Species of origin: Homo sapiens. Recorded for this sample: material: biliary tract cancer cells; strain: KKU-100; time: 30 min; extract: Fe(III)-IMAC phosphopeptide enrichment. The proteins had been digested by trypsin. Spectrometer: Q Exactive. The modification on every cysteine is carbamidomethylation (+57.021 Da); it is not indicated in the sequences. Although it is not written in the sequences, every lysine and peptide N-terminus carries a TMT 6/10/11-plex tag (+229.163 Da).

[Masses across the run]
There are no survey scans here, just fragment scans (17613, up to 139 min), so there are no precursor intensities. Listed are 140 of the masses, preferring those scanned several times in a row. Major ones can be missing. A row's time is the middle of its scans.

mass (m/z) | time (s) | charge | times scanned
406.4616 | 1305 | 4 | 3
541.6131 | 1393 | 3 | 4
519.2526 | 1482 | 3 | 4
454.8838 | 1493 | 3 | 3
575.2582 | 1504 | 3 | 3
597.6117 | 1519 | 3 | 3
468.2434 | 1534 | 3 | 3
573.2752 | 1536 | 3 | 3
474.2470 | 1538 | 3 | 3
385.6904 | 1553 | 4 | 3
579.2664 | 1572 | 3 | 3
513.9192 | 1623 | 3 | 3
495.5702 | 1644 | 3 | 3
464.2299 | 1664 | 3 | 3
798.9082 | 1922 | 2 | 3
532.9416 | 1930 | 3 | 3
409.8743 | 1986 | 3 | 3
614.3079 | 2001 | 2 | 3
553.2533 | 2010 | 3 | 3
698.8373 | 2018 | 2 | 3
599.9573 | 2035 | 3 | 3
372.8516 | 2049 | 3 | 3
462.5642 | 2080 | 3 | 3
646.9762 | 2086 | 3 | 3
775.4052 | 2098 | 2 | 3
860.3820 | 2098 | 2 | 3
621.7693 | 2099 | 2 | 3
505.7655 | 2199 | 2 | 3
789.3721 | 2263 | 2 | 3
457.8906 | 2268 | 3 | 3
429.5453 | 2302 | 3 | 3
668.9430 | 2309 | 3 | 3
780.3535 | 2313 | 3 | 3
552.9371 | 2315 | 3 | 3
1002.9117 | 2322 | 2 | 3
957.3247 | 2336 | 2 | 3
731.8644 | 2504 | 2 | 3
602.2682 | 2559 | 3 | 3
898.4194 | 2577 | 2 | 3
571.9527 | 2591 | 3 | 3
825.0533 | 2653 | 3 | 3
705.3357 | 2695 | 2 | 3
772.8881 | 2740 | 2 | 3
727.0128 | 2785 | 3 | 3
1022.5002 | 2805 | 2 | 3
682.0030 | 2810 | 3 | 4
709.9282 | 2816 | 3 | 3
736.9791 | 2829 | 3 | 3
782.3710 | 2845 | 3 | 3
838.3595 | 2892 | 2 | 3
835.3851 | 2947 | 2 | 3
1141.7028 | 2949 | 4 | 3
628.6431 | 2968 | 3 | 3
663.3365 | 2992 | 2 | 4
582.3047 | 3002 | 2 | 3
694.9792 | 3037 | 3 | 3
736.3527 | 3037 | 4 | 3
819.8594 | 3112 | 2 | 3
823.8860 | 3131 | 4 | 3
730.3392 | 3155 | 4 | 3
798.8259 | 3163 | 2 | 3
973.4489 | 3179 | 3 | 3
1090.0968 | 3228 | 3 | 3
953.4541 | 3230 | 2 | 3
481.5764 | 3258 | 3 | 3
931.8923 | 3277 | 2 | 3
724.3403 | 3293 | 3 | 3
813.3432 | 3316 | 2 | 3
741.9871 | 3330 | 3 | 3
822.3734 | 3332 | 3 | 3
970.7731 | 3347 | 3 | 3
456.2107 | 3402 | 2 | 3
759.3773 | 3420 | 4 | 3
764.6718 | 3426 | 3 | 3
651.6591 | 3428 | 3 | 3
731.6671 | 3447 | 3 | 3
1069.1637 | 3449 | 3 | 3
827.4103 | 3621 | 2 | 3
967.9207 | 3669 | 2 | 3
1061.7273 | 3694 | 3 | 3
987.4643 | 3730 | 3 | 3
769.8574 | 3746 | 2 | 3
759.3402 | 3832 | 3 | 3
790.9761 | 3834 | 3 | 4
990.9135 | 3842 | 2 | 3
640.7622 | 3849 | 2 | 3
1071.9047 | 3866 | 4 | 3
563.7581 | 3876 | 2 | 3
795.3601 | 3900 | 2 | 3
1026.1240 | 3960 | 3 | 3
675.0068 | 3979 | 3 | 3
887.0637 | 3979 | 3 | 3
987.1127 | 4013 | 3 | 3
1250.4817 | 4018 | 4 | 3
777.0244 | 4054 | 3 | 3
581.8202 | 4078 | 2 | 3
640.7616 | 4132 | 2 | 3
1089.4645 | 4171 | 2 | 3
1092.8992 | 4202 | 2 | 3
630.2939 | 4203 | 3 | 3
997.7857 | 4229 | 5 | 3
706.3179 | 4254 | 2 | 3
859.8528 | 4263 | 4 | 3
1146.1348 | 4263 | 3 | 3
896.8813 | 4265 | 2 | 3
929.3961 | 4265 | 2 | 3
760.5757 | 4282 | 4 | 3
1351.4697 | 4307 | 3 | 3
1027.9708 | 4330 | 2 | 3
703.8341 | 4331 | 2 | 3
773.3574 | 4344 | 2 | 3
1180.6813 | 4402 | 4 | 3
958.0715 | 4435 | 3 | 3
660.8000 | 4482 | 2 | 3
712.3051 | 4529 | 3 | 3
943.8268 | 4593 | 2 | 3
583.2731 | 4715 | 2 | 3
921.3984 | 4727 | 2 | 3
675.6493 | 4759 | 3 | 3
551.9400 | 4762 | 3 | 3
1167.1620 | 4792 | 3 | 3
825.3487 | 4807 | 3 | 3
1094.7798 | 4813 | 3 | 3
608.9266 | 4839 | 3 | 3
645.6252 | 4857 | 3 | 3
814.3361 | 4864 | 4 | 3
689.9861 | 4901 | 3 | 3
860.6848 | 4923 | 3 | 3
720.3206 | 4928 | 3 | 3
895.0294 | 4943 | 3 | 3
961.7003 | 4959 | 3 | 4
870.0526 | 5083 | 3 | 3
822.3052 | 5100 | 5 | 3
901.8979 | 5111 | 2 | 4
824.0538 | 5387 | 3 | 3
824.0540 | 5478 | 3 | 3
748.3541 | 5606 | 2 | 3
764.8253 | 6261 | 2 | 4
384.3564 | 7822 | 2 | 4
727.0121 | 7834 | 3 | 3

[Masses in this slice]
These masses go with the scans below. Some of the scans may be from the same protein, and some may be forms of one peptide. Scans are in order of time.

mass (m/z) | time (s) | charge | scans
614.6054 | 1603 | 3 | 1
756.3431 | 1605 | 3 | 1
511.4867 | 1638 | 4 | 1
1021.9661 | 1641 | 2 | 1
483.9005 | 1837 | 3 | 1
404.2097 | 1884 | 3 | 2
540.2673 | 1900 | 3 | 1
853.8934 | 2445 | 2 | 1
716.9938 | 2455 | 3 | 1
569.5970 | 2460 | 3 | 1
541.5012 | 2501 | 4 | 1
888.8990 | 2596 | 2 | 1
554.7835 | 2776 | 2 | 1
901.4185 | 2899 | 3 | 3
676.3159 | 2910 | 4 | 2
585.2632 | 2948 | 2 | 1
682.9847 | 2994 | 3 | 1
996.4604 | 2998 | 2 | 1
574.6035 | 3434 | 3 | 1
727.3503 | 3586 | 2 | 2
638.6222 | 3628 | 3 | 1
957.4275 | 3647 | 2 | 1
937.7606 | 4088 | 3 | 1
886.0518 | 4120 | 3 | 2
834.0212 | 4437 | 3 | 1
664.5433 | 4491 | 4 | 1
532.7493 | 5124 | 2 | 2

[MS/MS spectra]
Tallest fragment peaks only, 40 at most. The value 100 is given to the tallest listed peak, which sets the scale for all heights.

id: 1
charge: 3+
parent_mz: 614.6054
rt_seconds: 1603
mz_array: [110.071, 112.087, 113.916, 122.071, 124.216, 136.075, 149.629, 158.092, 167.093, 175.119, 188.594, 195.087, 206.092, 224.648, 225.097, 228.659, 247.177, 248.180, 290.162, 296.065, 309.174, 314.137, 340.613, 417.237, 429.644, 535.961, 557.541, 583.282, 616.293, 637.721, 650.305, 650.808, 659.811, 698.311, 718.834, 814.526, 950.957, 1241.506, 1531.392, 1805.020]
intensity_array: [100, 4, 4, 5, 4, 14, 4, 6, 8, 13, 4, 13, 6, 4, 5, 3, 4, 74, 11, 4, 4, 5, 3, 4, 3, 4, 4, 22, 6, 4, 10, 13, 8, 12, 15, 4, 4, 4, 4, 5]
ID: no confident match

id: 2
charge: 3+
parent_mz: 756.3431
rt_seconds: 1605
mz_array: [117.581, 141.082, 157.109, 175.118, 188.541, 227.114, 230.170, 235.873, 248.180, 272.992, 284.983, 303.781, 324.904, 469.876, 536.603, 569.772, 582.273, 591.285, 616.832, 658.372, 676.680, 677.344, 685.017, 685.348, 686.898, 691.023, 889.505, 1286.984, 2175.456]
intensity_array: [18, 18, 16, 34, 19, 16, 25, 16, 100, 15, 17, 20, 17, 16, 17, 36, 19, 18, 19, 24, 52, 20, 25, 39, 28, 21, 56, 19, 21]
ID: unknown

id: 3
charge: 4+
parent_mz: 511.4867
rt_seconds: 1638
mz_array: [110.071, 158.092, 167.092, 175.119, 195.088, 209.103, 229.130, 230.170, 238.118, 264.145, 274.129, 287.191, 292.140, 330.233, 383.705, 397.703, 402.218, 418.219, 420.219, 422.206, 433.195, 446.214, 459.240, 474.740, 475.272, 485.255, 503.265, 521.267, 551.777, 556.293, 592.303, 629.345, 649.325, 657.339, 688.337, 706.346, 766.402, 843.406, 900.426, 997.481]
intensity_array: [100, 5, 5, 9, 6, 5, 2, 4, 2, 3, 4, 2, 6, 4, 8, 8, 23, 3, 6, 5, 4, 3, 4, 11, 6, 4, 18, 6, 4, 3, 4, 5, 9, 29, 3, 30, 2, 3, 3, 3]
ID: GDTPGHAT[Phospho]PGHGGATSSAR
Confidence: 99%
Protein: Splicing factor 3B subunit 1 (SF3B1, O75533)
Peaks accounted for: 175.119 [y1], 420.219 [y4], 521.267 [y5], 592.303 [y6], 649.325 [y7], 706.346 [y8], 843.406 [y9], 422.206 [y9^2], 900.426 [y10], 997.481 [y11], 287.191 [b1], 402.218 [b2], 503.265 [b3], 657.339 [b5], 397.703 [b6^2], 158.092 [y1-NH3], 229.130 [y2-NH3], 688.337 [y8-H2O], 485.255 [b3-H2O], 474.740 [b8-H3PO4^2], 551.777 [b10-H3PO4^2], 475.272 [a3], 629.345 [a5], 167.092 [int(GH-CO)], 195.088 [int(GH)], 209.103 [int(HA)], 292.140 [int(PGH)], 110.071 [imm. H], 230.170 [intact tag]

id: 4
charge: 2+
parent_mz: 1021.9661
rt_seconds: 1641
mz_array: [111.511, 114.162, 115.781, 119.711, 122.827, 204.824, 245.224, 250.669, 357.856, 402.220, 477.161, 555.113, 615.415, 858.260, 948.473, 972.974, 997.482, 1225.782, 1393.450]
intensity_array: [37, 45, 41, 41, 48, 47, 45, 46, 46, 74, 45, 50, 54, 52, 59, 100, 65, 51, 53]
ID: GDTPGHAT[Phospho]PGHGGATSSAR
Confidence: 40%
Lower-ranked matches: GDT[Phospho]PGHATPGHGGATSSAR - 15%
Protein: Splicing factor 3B subunit 1 (SF3B1, O75533), if the peptide is right
Peaks accounted for (first sequence): 997.482 [y11], 402.220 [b2], 948.473 [b8-H3PO4], 972.974 [precursor-H3PO4^2]

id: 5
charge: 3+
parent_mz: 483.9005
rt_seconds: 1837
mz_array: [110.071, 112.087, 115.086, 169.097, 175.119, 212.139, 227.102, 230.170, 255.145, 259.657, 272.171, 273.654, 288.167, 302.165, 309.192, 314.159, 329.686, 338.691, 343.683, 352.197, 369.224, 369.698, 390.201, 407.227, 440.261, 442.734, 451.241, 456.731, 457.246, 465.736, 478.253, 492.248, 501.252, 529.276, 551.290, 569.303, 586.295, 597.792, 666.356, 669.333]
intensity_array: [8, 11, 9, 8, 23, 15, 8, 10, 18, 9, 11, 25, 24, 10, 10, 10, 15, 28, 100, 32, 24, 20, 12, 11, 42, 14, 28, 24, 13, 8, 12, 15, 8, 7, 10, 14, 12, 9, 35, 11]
ID: CRGT[Phospho]PEAPPR
Confidence: 99%
Protein: EH domain-binding protein 1-like protein 1 (EHBP1L1, Q8N3D4)
Peaks accounted for: 175.119 [y1], 272.171 [y2], 369.224 [y3], 440.261 [y4], 569.303 [y5], 666.356 [y6], 390.201 [b1], 273.654 [b2^2], 302.165 [b3^2], 255.145 [y2-NH3], 352.197 [y3-NH3], 551.290 [y5-H2O], 529.276 [b2-NH3], 586.295 [b3-NH3], 343.683 [b4-H3PO4^2], 456.731 [b6-H3PO4^2], 492.248 [b7-H3PO4^2], 451.241 [precursor-H3PO4^3], 169.097 [int(AP)], 227.102 [int(PE)], 112.087 [imm. R-NH3], 230.170 [intact tag]

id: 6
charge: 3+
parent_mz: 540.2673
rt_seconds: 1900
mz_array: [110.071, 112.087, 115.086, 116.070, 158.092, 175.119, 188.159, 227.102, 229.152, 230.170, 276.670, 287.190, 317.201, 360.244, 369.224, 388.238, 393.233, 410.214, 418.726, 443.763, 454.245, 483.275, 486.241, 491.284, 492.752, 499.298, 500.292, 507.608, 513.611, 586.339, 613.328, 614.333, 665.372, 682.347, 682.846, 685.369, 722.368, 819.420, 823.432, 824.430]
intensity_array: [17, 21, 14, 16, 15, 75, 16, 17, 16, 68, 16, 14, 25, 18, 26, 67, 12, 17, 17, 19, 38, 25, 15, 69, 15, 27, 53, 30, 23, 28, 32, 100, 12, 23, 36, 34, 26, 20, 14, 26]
ID: GTPEAPPRGS[Phospho]QGR
Confidence: 99%
Protein: EH domain-binding protein 1-like protein 1 (EHBP1L1, Q8N3D4)
Peaks accounted for: 175.119 [y1], 287.190 [b1], 388.238 [b2], 614.333 [b4], 685.369 [b5], 158.092 [y1-NH3], 486.241 [y5-H3PO4], 418.726 [y8-H3PO4^2], 454.245 [y9-H3PO4^2], 360.244 [a2], 586.339 [a4], 507.608 [precursor-H3PO4^3], 112.087 [imm. R-NH3], 230.170 [intact tag]

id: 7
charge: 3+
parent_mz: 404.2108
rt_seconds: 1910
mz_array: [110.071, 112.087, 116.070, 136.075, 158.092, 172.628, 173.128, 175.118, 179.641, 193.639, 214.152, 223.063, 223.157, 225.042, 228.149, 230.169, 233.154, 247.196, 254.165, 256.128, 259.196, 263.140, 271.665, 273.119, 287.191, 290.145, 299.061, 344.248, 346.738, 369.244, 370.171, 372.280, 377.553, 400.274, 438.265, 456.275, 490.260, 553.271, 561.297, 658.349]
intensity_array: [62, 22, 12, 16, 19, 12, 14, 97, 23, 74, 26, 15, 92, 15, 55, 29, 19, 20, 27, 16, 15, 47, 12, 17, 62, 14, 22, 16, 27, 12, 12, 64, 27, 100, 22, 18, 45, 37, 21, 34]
ID: RS[Phospho]PASIDR
Confidence: 99%
Protein: Signal-induced proliferation-associated 1-like protein 1 (SIPA1L1, O43166)
Peaks accounted for: 175.118 [y1], 290.145 [y2], 490.260 [y4], 561.297 [y5], 658.349 [y6], 193.639 [b1^2], 553.271 [b2], 158.092 [y1-NH3], 273.119 [y2-NH3], 228.149 [b2-H3PO4^2], 256.128 [int(PAS)], 112.087 [imm. R-NH3], 230.169 [intact tag]

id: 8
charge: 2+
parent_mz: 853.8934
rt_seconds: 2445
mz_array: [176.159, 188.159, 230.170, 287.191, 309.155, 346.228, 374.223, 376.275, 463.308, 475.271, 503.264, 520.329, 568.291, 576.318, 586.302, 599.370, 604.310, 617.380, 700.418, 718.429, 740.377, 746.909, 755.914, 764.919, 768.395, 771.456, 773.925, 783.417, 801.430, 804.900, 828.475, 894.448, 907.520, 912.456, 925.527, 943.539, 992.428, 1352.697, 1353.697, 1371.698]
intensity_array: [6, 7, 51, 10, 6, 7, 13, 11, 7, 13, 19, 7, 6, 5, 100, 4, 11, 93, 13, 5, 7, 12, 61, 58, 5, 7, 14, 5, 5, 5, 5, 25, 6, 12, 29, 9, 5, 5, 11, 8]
ID: GSET[Phospho]PGAT[Phospho]PGSK
Confidence: 99%
Protein: Splicing factor 3B subunit 1 (SF3B1, O75533)
Peaks accounted for: 376.275 [y1], 463.308 [y2], 520.329 [y3], 617.380 [y4], 287.191 [b1], 374.223 [b2], 503.264 [b3], 599.370 [y4-H2O], 700.418 [y5-H3PO4], 771.456 [y6-H3PO4], 828.475 [y7-H3PO4], 925.527 [y8-H3PO4], 586.302 [b4-H3PO4], 740.377 [b6-H3PO4], 992.428 [b8-H3PO4], 346.228 [a2], 475.271 [a3], 804.900 [precursor-H3PO4^2], 230.170 [intact tag]

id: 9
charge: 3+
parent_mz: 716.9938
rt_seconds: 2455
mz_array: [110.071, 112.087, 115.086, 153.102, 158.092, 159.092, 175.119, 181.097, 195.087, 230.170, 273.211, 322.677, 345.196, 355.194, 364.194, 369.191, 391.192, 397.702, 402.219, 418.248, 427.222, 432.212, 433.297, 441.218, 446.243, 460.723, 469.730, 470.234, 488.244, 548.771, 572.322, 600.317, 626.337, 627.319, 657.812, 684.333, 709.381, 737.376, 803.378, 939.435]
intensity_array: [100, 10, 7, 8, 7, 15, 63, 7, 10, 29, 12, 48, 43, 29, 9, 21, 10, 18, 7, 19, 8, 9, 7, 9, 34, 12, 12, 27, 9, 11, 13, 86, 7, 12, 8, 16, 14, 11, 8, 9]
ID: DTPGHGSGWAET[Phospho]PRTDR
Confidence: 98%
Protein: Splicing factor 3B subunit 1 (SF3B1, O75533)
Peaks accounted for: 175.119 [y1], 391.192 [y3], 322.677 [y5^2], 345.196 [b1], 446.243 [b2], 600.317 [b4], 737.376 [b5], 369.191 [b5^2], 397.702 [b6^2], 441.218 [b7^2], 469.730 [b8^2], 158.092 [y1-NH3], 626.337 [y5-H2O], 627.319 [y5-NH3], 364.194 [y6-H3PO4^2], 657.812 [y12-H3PO4^2], 803.378 [y15-H3PO4^2], 432.212 [b7-H2O^2], 460.723 [b8-H2O^2], 418.248 [a2], 572.322 [a4], 709.381 [a5], 684.333 [precursor-H3PO4^3], 195.087 [int(GH)], 470.234 [int(PRTD)], 110.071 [imm. H], 112.087 [imm. R-NH3], 159.092 [imm. W], 230.170 [intact tag]

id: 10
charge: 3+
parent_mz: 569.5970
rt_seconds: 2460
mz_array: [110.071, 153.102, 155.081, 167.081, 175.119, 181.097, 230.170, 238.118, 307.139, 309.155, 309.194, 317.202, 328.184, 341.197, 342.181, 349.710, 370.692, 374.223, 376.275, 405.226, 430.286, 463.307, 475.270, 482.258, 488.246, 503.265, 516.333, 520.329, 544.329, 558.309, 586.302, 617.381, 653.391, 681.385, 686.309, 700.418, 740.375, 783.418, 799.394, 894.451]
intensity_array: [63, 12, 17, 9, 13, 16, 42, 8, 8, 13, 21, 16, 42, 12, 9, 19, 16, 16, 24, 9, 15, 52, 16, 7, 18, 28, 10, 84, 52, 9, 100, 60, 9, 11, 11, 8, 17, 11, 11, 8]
Same neutral mass as scan 8, at another charge and at about the same time. Recurring here: scan 8's b2, b3, y1, y2, y3 and y4.
ID: GSET[Phospho]PGAT[Phospho]PGSK
Confidence: 99%
Protein: Splicing factor 3B subunit 1 (SF3B1, O75533)
Peaks accounted for: 376.275 [y1], 463.307 [y2], 520.329 [y3], 617.381 [y4], 309.194 [y4^2], 374.223 [b2], 503.265 [b3], 700.418 [y5-H3PO4], 586.302 [b4-H3PO4], 740.375 [b6-H3PO4], 475.270 [a3], 155.081 [int(PG)], 230.170 [intact tag]

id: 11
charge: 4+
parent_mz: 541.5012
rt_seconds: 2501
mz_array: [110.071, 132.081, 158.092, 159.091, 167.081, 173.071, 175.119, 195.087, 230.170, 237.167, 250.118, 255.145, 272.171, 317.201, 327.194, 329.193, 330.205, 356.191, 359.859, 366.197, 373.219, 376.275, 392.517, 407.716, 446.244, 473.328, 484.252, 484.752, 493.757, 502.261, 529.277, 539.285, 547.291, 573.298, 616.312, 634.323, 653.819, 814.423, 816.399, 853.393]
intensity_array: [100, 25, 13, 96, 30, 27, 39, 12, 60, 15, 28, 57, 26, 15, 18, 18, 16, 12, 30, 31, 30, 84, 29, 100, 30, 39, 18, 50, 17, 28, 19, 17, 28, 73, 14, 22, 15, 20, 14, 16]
ID: TERDT[Phospho]PGHGSGWAETPR
Confidence: 95%
Protein: Splicing factor 3B subunit 1 (SF3B1, O75533)
Peaks accounted for: 175.119 [y1], 272.171 [y2], 373.219 [y3], 502.261 [y4], 573.298 [y5], 816.399 [y7], 366.197 [b4^2], 158.092 [y1-NH3], 255.145 [y2-NH3], 356.191 [y3-NH3], 484.252 [y4-H2O], 814.423 [b5-H3PO4], 407.716 [b5-H3PO4^2], 484.752 [b7-H3PO4^2], 653.819 [b11-H3PO4^2], 195.087 [int(GH)], 110.071 [imm. H], 159.091 [imm. W], 230.170 [intact tag]

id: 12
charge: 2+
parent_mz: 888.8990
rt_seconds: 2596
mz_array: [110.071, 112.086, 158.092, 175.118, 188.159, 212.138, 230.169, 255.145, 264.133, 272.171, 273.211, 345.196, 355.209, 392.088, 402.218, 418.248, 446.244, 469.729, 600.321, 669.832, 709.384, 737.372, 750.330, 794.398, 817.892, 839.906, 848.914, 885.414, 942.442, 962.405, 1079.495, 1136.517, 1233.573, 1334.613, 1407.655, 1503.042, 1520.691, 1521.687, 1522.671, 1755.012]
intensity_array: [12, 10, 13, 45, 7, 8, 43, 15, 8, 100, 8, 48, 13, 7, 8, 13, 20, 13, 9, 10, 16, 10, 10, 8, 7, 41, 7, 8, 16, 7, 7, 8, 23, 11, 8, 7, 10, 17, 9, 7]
Against scan 9, the neutral mass is about 372.18 Da lighter. Shared peaks include scan 9's b1, b2, b4, b5, b8^2 and y1.
ID: DTPGHGSGWAET[Phospho]PR
Confidence: 99%
Protein: Splicing factor 3B subunit 1 (SF3B1, O75533)
Peaks accounted for: 175.118 [y1], 272.171 [y2], 345.196 [b1], 446.244 [b2], 600.321 [b4], 737.372 [b5], 794.398 [b6], 469.729 [b8^2], 158.092 [y1-NH3], 255.145 [y2-NH3], 355.209 [y3-H3PO4], 885.414 [y8-H3PO4], 942.442 [y9-H3PO4], 1079.495 [y10-H3PO4], 1136.517 [y11-H3PO4], 1233.573 [y12-H3PO4], 1334.613 [y13-H3PO4], 1407.655 [b12-H3PO4], 418.248 [a2], 709.384 [a5], 839.906 [precursor-H3PO4^2], 110.071 [imm. H], 112.086 [imm. R-NH3], 230.169 [intact tag]

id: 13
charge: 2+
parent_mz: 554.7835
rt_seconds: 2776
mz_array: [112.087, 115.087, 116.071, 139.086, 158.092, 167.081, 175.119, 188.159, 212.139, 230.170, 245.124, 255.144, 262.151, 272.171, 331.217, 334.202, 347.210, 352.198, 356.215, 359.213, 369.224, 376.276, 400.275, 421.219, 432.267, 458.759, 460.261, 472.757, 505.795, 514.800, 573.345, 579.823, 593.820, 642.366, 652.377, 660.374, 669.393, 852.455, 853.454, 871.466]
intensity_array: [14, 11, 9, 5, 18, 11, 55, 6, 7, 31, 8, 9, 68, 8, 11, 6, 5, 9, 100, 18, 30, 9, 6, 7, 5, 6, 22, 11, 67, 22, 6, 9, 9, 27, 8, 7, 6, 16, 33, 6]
ID: ETLS[Phospho]PPR
Confidence: 98%
Protein: TCF3 fusion partner (TFPT, P0C1Z6)
Peaks accounted for: 175.119 [y1], 272.171 [y2], 369.224 [y3], 359.213 [b1], 460.261 [b2], 573.345 [b3], 158.092 [y1-NH3], 255.144 [y2-NH3], 352.198 [y3-NH3], 652.377 [y6-H3PO4], 642.366 [b4-H3PO4], 331.217 [a1], 432.267 [a2], 505.795 [precursor-H3PO4^2], 112.087 [imm. R-NH3], 230.170 [intact tag]

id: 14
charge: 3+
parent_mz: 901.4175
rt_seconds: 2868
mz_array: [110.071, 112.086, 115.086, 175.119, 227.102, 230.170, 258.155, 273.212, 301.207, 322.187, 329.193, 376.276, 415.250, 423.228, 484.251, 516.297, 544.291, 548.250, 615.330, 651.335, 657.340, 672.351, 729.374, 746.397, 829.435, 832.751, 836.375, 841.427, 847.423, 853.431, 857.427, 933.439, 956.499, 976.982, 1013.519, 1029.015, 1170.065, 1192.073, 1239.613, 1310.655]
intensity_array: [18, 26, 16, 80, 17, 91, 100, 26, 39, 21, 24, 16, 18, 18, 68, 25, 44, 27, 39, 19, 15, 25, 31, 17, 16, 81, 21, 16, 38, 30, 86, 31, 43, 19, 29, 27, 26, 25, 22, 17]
ID: ANEAGGQVGPEAPRPPETS[Phospho]PEM[Oxidation]R
Confidence: 85%
Lower-ranked matches: ANEAGGQVGPEAPRPPET[Phospho]SPEM[Oxidation]R - 15%
Protein: EH domain-binding protein 1-like protein 1 (EHBP1L1, Q8N3D4)
Peaks accounted for (first sequence): 175.119 [y1], 548.250 [y4], 301.207 [b1], 415.250 [b2], 544.291 [b3], 615.330 [b4], 672.351 [b5], 729.374 [b6], 857.427 [b7], 956.499 [b8], 1013.519 [b9], 1239.613 [b11], 1310.655 [b12], 258.155 [y2-CH4SO], 484.251 [y4-CH4SO], 1029.015 [b19-H3PO4^2], 273.212 [a1], 516.297 [a3], 829.435 [a7], 227.102 [int(PE)], 112.086 [imm. R-NH3], 230.170 [intact tag]

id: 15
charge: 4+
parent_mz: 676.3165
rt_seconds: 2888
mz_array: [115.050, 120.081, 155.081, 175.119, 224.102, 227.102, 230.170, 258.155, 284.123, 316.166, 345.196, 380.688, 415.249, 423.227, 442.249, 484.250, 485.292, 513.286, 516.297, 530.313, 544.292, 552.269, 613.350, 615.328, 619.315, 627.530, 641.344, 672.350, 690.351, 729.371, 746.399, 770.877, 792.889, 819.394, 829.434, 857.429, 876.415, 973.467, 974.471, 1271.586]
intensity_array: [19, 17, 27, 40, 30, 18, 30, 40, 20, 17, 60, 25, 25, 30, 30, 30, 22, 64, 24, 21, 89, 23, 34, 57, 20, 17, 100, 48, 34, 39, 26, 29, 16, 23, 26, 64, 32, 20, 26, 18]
The same neutral mass as scan 14, at another charge and at about the same time. Shared peaks include scan 14's b2, b3, b4, b5, b6, b7 and y1.
ID: ANEAGGQVGPEAPRPPETS[Phospho]PEM[Oxidation]R
Confidence: 75%
Lower-ranked matches: ANEAGGQVGPEAPRPPET[Phospho]SPEM[Oxidation]R - 15%
Protein: EH domain-binding protein 1-like protein 1 (EHBP1L1, Q8N3D4)
Peaks accounted for (first sequence): 175.119 [y1], 415.249 [b2], 544.292 [b3], 615.328 [b4], 672.350 [b5], 729.371 [b6], 857.429 [b7], 258.155 [y2-CH4SO], 484.250 [y4-CH4SO], 516.297 [a3], 829.434 [a7], 284.123 [int(GPE)], 230.170 [intact tag]

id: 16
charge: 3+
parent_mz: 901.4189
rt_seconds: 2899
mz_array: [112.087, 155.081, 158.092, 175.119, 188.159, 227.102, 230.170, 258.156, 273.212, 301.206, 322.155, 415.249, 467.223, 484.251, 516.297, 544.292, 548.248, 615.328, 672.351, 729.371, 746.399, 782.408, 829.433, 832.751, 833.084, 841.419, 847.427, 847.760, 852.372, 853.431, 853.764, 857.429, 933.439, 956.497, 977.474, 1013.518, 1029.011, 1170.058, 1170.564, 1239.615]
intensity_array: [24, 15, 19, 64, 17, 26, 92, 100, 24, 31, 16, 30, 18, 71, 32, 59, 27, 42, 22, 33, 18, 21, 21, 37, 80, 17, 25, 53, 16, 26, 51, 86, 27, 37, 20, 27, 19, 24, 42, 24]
The same precursor as scan 14. The peaks in common include that scan's b5, b6, b7, b8, b9, b11, y1 and y4.
ID: ANEAGGQVGPEAPRPPETS[Phospho]PEM[Oxidation]R
Confidence: 85%
Lower-ranked matches: ANEAGGQVGPEAPRPPET[Phospho]SPEM[Oxidation]R - 15%
Protein: EH domain-binding protein 1-like protein 1 (EHBP1L1, Q8N3D4)
Peaks accounted for (first sequence): 175.119 [y1], 322.155 [y2], 548.248 [y4], 301.206 [b1], 415.249 [b2], 544.292 [b3], 615.328 [b4], 672.351 [b5], 729.371 [b6], 857.429 [b7], 956.497 [b8], 1013.518 [b9], 1239.615 [b11], 782.408 [b14^2], 158.092 [y1-NH3], 258.156 [y2-CH4SO], 484.251 [y4-CH4SO], 1029.011 [b19-H3PO4^2], 273.212 [a1], 516.297 [a3], 829.433 [a7], 155.081 [int(GP)], 227.102 [int(PE)], 112.087 [imm. R-NH3], 230.170 [intact tag]

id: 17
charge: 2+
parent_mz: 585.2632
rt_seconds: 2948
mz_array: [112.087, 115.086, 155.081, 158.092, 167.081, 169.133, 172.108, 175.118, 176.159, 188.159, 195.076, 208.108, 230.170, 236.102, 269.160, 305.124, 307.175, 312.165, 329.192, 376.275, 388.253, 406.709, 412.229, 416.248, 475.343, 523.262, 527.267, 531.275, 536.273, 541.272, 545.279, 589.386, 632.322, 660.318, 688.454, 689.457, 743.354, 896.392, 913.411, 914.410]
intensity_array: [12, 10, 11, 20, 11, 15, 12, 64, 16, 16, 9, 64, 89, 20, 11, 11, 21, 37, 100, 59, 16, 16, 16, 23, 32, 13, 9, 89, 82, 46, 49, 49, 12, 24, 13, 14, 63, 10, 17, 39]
ID: WDET[Phospho]PGR
Confidence: 99%
Protein: Splicing factor 3B subunit 1 (SF3B1, O75533)
Peaks accounted for: 175.118 [y1], 329.192 [y3], 416.248 [b1], 531.275 [b2], 660.318 [b3], 158.092 [y1-NH3], 312.165 [y3-NH3], 412.229 [y4-H3PO4], 541.272 [y5-H3PO4], 743.354 [b4-H3PO4], 388.253 [a1], 632.322 [a3], 536.273 [precursor-H3PO4^2], 155.081 [int(PG)], 112.087 [imm. R-NH3], 230.170 [intact tag]

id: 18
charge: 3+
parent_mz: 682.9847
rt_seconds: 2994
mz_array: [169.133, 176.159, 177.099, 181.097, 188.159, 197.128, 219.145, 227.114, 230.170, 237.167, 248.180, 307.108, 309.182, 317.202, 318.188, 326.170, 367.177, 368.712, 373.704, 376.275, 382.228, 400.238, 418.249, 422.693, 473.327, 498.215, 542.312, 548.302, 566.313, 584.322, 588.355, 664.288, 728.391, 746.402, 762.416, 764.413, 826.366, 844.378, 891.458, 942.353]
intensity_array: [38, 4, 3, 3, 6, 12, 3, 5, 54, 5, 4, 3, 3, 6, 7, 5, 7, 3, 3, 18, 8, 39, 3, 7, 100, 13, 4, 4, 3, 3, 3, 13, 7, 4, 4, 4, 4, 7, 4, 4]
ID: ST[Phospho]PS[Phospho]PTPVESSDPK
Confidence: 45%
Lower-ranked matches: ST[Phospho]PSPT[Phospho]PVESSDPK - 45%
Protein: Zinc finger protein 358 (ZNF358, Q9NW07)
Peaks accounted for (first sequence): 376.275 [y1], 473.327 [y2], 237.167 [y2^2], 588.355 [y3], 762.416 [y5], 891.458 [y6], 317.202 [b1], 498.215 [b2], 400.238 [b2-H3PO4], 664.288 [b4-H3PO4], 942.353 [b6-H2O], 169.133 [int(PV-CO)], 197.128 [int(PV)], 326.170 [int(PVE)], 230.170 [intact tag]

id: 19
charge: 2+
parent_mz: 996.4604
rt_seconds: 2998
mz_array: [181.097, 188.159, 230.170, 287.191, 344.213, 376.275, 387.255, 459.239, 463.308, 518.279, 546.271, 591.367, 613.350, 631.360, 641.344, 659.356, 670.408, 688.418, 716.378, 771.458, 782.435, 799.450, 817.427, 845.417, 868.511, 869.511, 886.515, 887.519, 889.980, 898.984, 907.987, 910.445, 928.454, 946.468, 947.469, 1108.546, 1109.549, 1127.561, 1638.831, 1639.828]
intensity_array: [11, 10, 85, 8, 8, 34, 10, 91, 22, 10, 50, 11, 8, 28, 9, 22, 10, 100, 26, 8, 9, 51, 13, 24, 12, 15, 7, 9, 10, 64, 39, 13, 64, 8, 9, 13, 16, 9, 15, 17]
ID: GGDSIGET[Phospho]PT[Phospho]PGASK
Confidence: 99%
Protein: Splicing factor 3B subunit 1 (SF3B1, O75533)
Peaks accounted for: 376.275 [y1], 463.308 [y2], 591.367 [y4], 688.418 [y5], 287.191 [b1], 344.213 [b2], 459.239 [b3], 546.271 [b4], 659.356 [b5], 716.378 [b6], 845.417 [b7], 670.408 [y5-H2O], 771.458 [y6-H3PO4], 868.511 [y7-H3PO4], 641.344 [b5-H2O], 928.454 [b8-H3PO4], 518.279 [a4], 631.360 [a5], 817.427 [a7], 947.469 [precursor-H3PO4^2], 230.170 [intact tag]

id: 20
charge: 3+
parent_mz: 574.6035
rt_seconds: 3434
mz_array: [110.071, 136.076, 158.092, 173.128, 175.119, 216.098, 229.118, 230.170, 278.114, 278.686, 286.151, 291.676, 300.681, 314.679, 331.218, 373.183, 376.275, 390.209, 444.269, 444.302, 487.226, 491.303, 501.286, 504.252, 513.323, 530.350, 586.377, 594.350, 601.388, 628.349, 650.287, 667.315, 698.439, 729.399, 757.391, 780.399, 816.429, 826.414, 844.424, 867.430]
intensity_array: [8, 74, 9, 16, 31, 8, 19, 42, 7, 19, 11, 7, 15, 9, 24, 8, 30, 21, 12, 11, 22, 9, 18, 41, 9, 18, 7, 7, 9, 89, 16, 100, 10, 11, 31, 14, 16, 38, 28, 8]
ID: TLS[Phospho]DESIYNSQR
Confidence: 99%
Protein: Signal-induced proliferation-associated 1-like protein 1 (SIPA1L1, O43166)
Peaks accounted for: 175.119 [y1], 390.209 [y3], 504.252 [y4], 667.315 [y5], 780.399 [y6], 867.430 [y7], 331.218 [b1], 444.302 [b2], 158.092 [y1-NH3], 286.151 [y2-NH3], 373.183 [y3-NH3], 487.226 [y4-NH3], 650.287 [y5-NH3], 513.323 [b3-H3PO4], 628.349 [b4-H3PO4], 757.391 [b5-H3PO4], 844.424 [b6-H3PO4], 216.098 [int(SQ)], 278.114 [int(YN)], 136.076 [imm. Y], 230.170 [intact tag]

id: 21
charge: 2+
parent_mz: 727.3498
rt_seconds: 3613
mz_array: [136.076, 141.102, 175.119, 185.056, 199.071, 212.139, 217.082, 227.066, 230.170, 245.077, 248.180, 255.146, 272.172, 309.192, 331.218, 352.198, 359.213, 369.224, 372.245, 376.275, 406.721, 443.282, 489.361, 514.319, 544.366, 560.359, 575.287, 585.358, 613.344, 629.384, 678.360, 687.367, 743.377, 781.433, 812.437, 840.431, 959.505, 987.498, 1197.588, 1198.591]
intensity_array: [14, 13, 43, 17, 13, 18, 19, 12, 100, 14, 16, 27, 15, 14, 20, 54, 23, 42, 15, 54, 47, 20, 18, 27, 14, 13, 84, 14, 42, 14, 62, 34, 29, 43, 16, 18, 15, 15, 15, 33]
ID: ETDVS[Phospho]PFPPR
Confidence: 99%
Protein: Protein ECT2 (ECT2, Q9H8V3)
Peaks accounted for: 175.119 [y1], 272.172 [y2], 369.224 [y3], 613.344 [y5], 359.213 [b1], 575.287 [b3], 255.146 [y2-NH3], 352.198 [y3-NH3], 781.433 [y7-H3PO4], 743.377 [b5-H3PO4], 840.431 [b6-H3PO4], 987.498 [b7-H3PO4], 331.218 [a1], 678.360 [precursor-H3PO4^2], 199.071 [int(TD-H2O)], 217.082 [int(TD)], 230.170 [intact tag]

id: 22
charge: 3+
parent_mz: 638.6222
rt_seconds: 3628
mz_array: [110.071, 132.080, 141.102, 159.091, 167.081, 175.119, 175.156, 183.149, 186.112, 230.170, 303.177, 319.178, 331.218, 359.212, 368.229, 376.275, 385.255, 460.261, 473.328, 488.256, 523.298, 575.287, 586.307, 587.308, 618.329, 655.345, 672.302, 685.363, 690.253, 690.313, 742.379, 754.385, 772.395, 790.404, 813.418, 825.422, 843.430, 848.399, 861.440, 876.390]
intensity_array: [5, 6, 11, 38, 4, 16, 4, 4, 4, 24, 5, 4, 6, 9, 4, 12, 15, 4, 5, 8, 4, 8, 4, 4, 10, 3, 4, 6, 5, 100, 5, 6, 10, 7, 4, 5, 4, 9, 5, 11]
ID: EESDWPASGSSS[Phospho]PLR
Confidence: 65%
Lower-ranked matches: EESDWPASGS[Phospho]SSPLR - 15%; EESDWPASGSS[Phospho]SPLR - 15%
Protein: PHD finger protein 23 (PHF23, Q9BUL5)
Peaks accounted for (first sequence): 175.119 [y1], 385.255 [y3], 359.212 [b1], 488.256 [b2], 575.287 [b3], 690.313 [b4], 876.390 [b5], 368.229 [y3-NH3], 685.363 [y7-H3PO4], 772.395 [y8-H3PO4], 843.430 [y9-H3PO4], 672.302 [b4-H2O], 331.218 [a1], 460.261 [a2], 848.399 [a5], 159.091 [imm. W], 230.170 [intact tag]

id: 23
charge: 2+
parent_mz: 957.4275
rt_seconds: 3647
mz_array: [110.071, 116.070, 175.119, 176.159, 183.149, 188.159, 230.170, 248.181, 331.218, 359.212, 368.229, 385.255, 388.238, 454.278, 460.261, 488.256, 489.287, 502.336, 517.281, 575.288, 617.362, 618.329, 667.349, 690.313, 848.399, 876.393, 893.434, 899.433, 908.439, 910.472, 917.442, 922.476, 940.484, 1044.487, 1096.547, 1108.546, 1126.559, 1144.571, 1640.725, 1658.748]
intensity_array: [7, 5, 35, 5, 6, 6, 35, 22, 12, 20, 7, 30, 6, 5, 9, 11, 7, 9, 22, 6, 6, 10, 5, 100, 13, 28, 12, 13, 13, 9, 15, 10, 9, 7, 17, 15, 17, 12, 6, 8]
ID: EESDWPASGSSS[Phospho]PLR
Confidence: 90%
Protein: PHD finger protein 23 (PHF23, Q9BUL5)
Peaks accounted for: 175.119 [y1], 385.255 [y3], 359.212 [b1], 488.256 [b2], 575.288 [b3], 690.313 [b4], 876.393 [b5], 1044.487 [b7], 368.229 [y3-NH3], 454.278 [y4-H3PO4], 940.484 [y10-H3PO4], 1126.559 [y11-H3PO4], 331.218 [a1], 460.261 [a2], 848.399 [a5], 908.439 [precursor-H3PO4^2], 230.170 [intact tag]

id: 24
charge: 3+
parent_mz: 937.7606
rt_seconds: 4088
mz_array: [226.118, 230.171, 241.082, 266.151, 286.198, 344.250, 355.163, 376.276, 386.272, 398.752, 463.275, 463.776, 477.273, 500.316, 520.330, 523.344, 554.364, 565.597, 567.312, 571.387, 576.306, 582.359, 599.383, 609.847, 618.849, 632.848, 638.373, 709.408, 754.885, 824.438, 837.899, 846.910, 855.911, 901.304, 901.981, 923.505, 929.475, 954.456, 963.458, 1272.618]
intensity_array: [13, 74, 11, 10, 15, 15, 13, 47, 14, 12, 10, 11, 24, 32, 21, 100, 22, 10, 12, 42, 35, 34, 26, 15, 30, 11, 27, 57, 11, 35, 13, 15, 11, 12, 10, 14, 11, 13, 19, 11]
ID: RNVPQEES[Phospho]LEDS[Phospho]DVDADFK
Confidence: 99%
Protein: Importin subunit alpha-4 (KPNA3, O00505)
Peaks accounted for: 376.276 [y1], 523.344 [y2], 638.373 [y3], 709.408 [y4], 824.438 [y5], 923.505 [y6], 386.272 [b1], 500.316 [b2], 599.383 [b3], 477.273 [b6^2], 582.359 [b3-NH3], 576.306 [b8-H3PO4^2], 632.848 [b9-H3PO4^2], 754.885 [b11-H3PO4^2], 571.387 [a3], 226.118 [int(PQ)], 355.163 [int(PQE)], 230.171 [intact tag]

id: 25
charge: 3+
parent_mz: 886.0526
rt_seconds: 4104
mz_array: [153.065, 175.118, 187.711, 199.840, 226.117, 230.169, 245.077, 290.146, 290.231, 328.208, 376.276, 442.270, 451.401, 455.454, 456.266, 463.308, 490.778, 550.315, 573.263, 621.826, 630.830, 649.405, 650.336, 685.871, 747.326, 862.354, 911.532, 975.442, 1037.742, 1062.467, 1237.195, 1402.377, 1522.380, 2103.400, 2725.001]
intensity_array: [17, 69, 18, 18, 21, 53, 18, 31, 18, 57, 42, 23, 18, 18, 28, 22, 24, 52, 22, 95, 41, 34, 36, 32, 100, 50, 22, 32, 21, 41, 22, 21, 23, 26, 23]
ID: RTVS[Phospho]QQSFDGVS[Phospho]LDSSGPEDR
Confidence: 55%
Lower-ranked matches: RTVS[Phospho]QQS[Phospho]FDGVSLDSSGPEDR - 20%; RT[Phospho]VSQQSFDGVS[Phospho]LDSSGPEDR - 10%
Protein: Bridge-like lipid transfer protein family member 3A (BLTP3A, Q6BDS2)
Peaks accounted for (first sequence): 175.118 [y1], 290.146 [y2], 573.263 [y5], 747.326 [y7], 862.354 [y8], 975.442 [y9], 328.208 [b4-H3PO4^2], 911.532 [b6-H3PO4], 456.266 [b6-H3PO4^2], 630.830 [b9-H3PO4^2], 245.077 [int(ED)], 230.169 [intact tag]

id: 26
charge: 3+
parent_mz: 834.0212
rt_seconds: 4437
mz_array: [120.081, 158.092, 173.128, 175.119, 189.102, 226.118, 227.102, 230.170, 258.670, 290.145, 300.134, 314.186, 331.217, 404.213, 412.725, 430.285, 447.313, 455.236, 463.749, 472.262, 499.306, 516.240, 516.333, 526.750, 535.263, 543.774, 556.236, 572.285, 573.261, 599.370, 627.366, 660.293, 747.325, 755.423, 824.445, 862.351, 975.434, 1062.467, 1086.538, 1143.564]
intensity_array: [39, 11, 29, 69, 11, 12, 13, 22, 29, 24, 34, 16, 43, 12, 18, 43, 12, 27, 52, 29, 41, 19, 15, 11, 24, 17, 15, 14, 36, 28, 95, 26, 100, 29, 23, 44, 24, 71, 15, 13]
ID: TVS[Phospho]QQS[Phospho]FDGVSLDSSGPEDR
Confidence: 98%
Protein: Bridge-like lipid transfer protein family member 3A (BLTP3A, Q6BDS2)
Peaks accounted for: 175.119 [y1], 290.145 [y2], 516.240 [y4], 573.261 [y5], 660.293 [y6], 747.325 [y7], 862.351 [y8], 975.434 [y9], 1062.467 [y10], 331.217 [b1], 430.285 [b2], 158.092 [y1-NH3], 556.236 [y5-NH3], 499.306 [b3-H3PO4], 627.366 [b4-H3PO4], 755.423 [b5-H3PO4], 227.102 [int(PE)], 120.081 [imm. F], 230.170 [intact tag]

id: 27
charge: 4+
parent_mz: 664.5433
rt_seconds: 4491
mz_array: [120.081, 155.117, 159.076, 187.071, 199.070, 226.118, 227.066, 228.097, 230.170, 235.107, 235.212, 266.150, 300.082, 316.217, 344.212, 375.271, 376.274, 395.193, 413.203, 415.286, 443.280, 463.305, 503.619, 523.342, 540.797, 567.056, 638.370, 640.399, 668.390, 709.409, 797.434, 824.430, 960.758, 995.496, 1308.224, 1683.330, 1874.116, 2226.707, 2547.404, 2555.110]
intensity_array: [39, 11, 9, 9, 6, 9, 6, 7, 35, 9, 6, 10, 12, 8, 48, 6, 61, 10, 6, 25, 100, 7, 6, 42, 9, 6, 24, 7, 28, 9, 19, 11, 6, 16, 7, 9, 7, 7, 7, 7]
Compared with scan 24, the neutral mass is about 156.12 Da lighter. Recurring here: that scan's y1, y2, y3, y4 and y5.
ID: NVPQEES[Phospho]LEDS[Phospho]DVDADFK
Confidence: 99%
Protein: Importin subunit alpha-4 (KPNA3, O00505)
Peaks accounted for: 376.274 [y1], 523.342 [y2], 638.370 [y3], 709.409 [y4], 824.430 [y5], 344.212 [b1], 443.280 [b2], 668.390 [b4], 797.434 [b5], 995.496 [b7-H3PO4], 316.217 [a1], 415.286 [a2], 640.399 [a4], 159.076 [int(DA-CO)], 187.071 [int(DA)], 226.118 [int(PQ)], 120.081 [imm. F], 230.170 [intact tag]

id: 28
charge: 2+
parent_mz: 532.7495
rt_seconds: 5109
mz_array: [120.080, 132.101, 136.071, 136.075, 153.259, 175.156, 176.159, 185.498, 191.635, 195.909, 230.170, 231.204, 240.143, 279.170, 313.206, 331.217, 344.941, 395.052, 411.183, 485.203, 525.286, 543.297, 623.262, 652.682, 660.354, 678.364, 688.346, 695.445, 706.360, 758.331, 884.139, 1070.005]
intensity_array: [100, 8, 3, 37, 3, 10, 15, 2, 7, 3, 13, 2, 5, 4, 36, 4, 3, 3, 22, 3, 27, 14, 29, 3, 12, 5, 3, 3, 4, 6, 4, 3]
ID: unidentified

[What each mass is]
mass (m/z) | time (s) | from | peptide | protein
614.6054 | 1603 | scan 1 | unknown | -
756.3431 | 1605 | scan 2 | unknown | -
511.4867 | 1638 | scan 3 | GDTPGHAT[Phospho]PGHGGATSSAR | SF3B1
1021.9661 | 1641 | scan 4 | GDTPGHAT[Phospho]PGHGGATSSAR (only a guess) | SF3B1, if the peptide is right
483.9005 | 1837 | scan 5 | CRGT[Phospho]PEAPPR | EHBP1L1
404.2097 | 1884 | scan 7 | RS[Phospho]PASIDR | SIPA1L1
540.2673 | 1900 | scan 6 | GTPEAPPRGS[Phospho]QGR | EHBP1L1
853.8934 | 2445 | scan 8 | GSET[Phospho]PGAT[Phospho]PGSK | SF3B1
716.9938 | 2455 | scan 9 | DTPGHGSGWAET[Phospho]PRTDR | SF3B1
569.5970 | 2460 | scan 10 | GSET[Phospho]PGAT[Phospho]PGSK | SF3B1
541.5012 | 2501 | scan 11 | TERDT[Phospho]PGHGSGWAETPR | SF3B1
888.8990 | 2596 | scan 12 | DTPGHGSGWAET[Phospho]PR | SF3B1
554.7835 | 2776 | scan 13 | ETLS[Phospho]PPR | TFPT
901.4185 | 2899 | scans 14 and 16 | ANEAGGQVGPEAPRPPETS[Phospho]PEM[Oxidation]R (site uncertain) | EHBP1L1
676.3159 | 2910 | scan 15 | ANEAGGQVGPEAPRPPETS[Phospho]PEM[Oxidation]R (site uncertain) | EHBP1L1
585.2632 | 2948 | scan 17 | WDET[Phospho]PGR | SF3B1
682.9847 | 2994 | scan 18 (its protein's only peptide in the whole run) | ST[Phospho]PS[Phospho]PTPVESSDPK (site uncertain) | ZNF358 (rests on one peptide)
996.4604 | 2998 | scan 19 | GGDSIGET[Phospho]PT[Phospho]PGASK | SF3B1
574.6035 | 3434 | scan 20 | TLS[Phospho]DESIYNSQR | SIPA1L1
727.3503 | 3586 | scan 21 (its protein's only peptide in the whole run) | ETDVS[Phospho]PFPPR | ECT2 (rests on one peptide)
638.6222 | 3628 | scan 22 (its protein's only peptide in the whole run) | EESDWPASGSSS[Phospho]PLR (site uncertain) | PHF23 (rests on one peptide)
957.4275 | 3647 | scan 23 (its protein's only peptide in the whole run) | EESDWPASGSSS[Phospho]PLR | PHF23 (rests on one peptide)
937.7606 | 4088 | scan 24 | RNVPQEES[Phospho]LEDS[Phospho]DVDADFK | KPNA3
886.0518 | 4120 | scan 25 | RTVS[Phospho]QQSFDGVS[Phospho]LDSSGPEDR (site uncertain) | BLTP3A
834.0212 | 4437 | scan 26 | TVS[Phospho]QQS[Phospho]FDGVSLDSSGPEDR | BLTP3A
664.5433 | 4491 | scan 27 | NVPQEES[Phospho]LEDS[Phospho]DVDADFK | KPNA3
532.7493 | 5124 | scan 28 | unknown | -

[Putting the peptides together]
- Scans 3, 8, 9, 10, 11, 12, 17 and 19: 7 peptides of Splicing factor 3B subunit 1 (SF3B1, O75533). These scans cover residues 232-238, 241-252, 271-289 and 299-333 of its 1304 residues. Scan 4 may belong here too.
- Scans 5, 6, 14, 15 and 16: 3 peptides of EH domain-binding protein 1-like protein 1 (EHBP1L1, Q8N3D4). These scans cover residues 267-289 and 451-465 of its 1523 residues.
- Scans 7 and 20: 2 peptides of Signal-induced proliferation-associated 1-like protein 1 (SIPA1L1, O43166). These scans cover residues 1180-1187 and 1583-1594 of its 1804 residues.
- Scans 24 and 27: 2 peptides of Importin subunit alpha-4 (KPNA3, O00505). These scans cover residues 49-67 of its 521 residues.
- Scans 25 and 26: 2 peptides of Bridge-like lipid transfer protein family member 3A (BLTP3A, Q6BDS2). These scans cover residues 1100-1120 of its 1440 residues.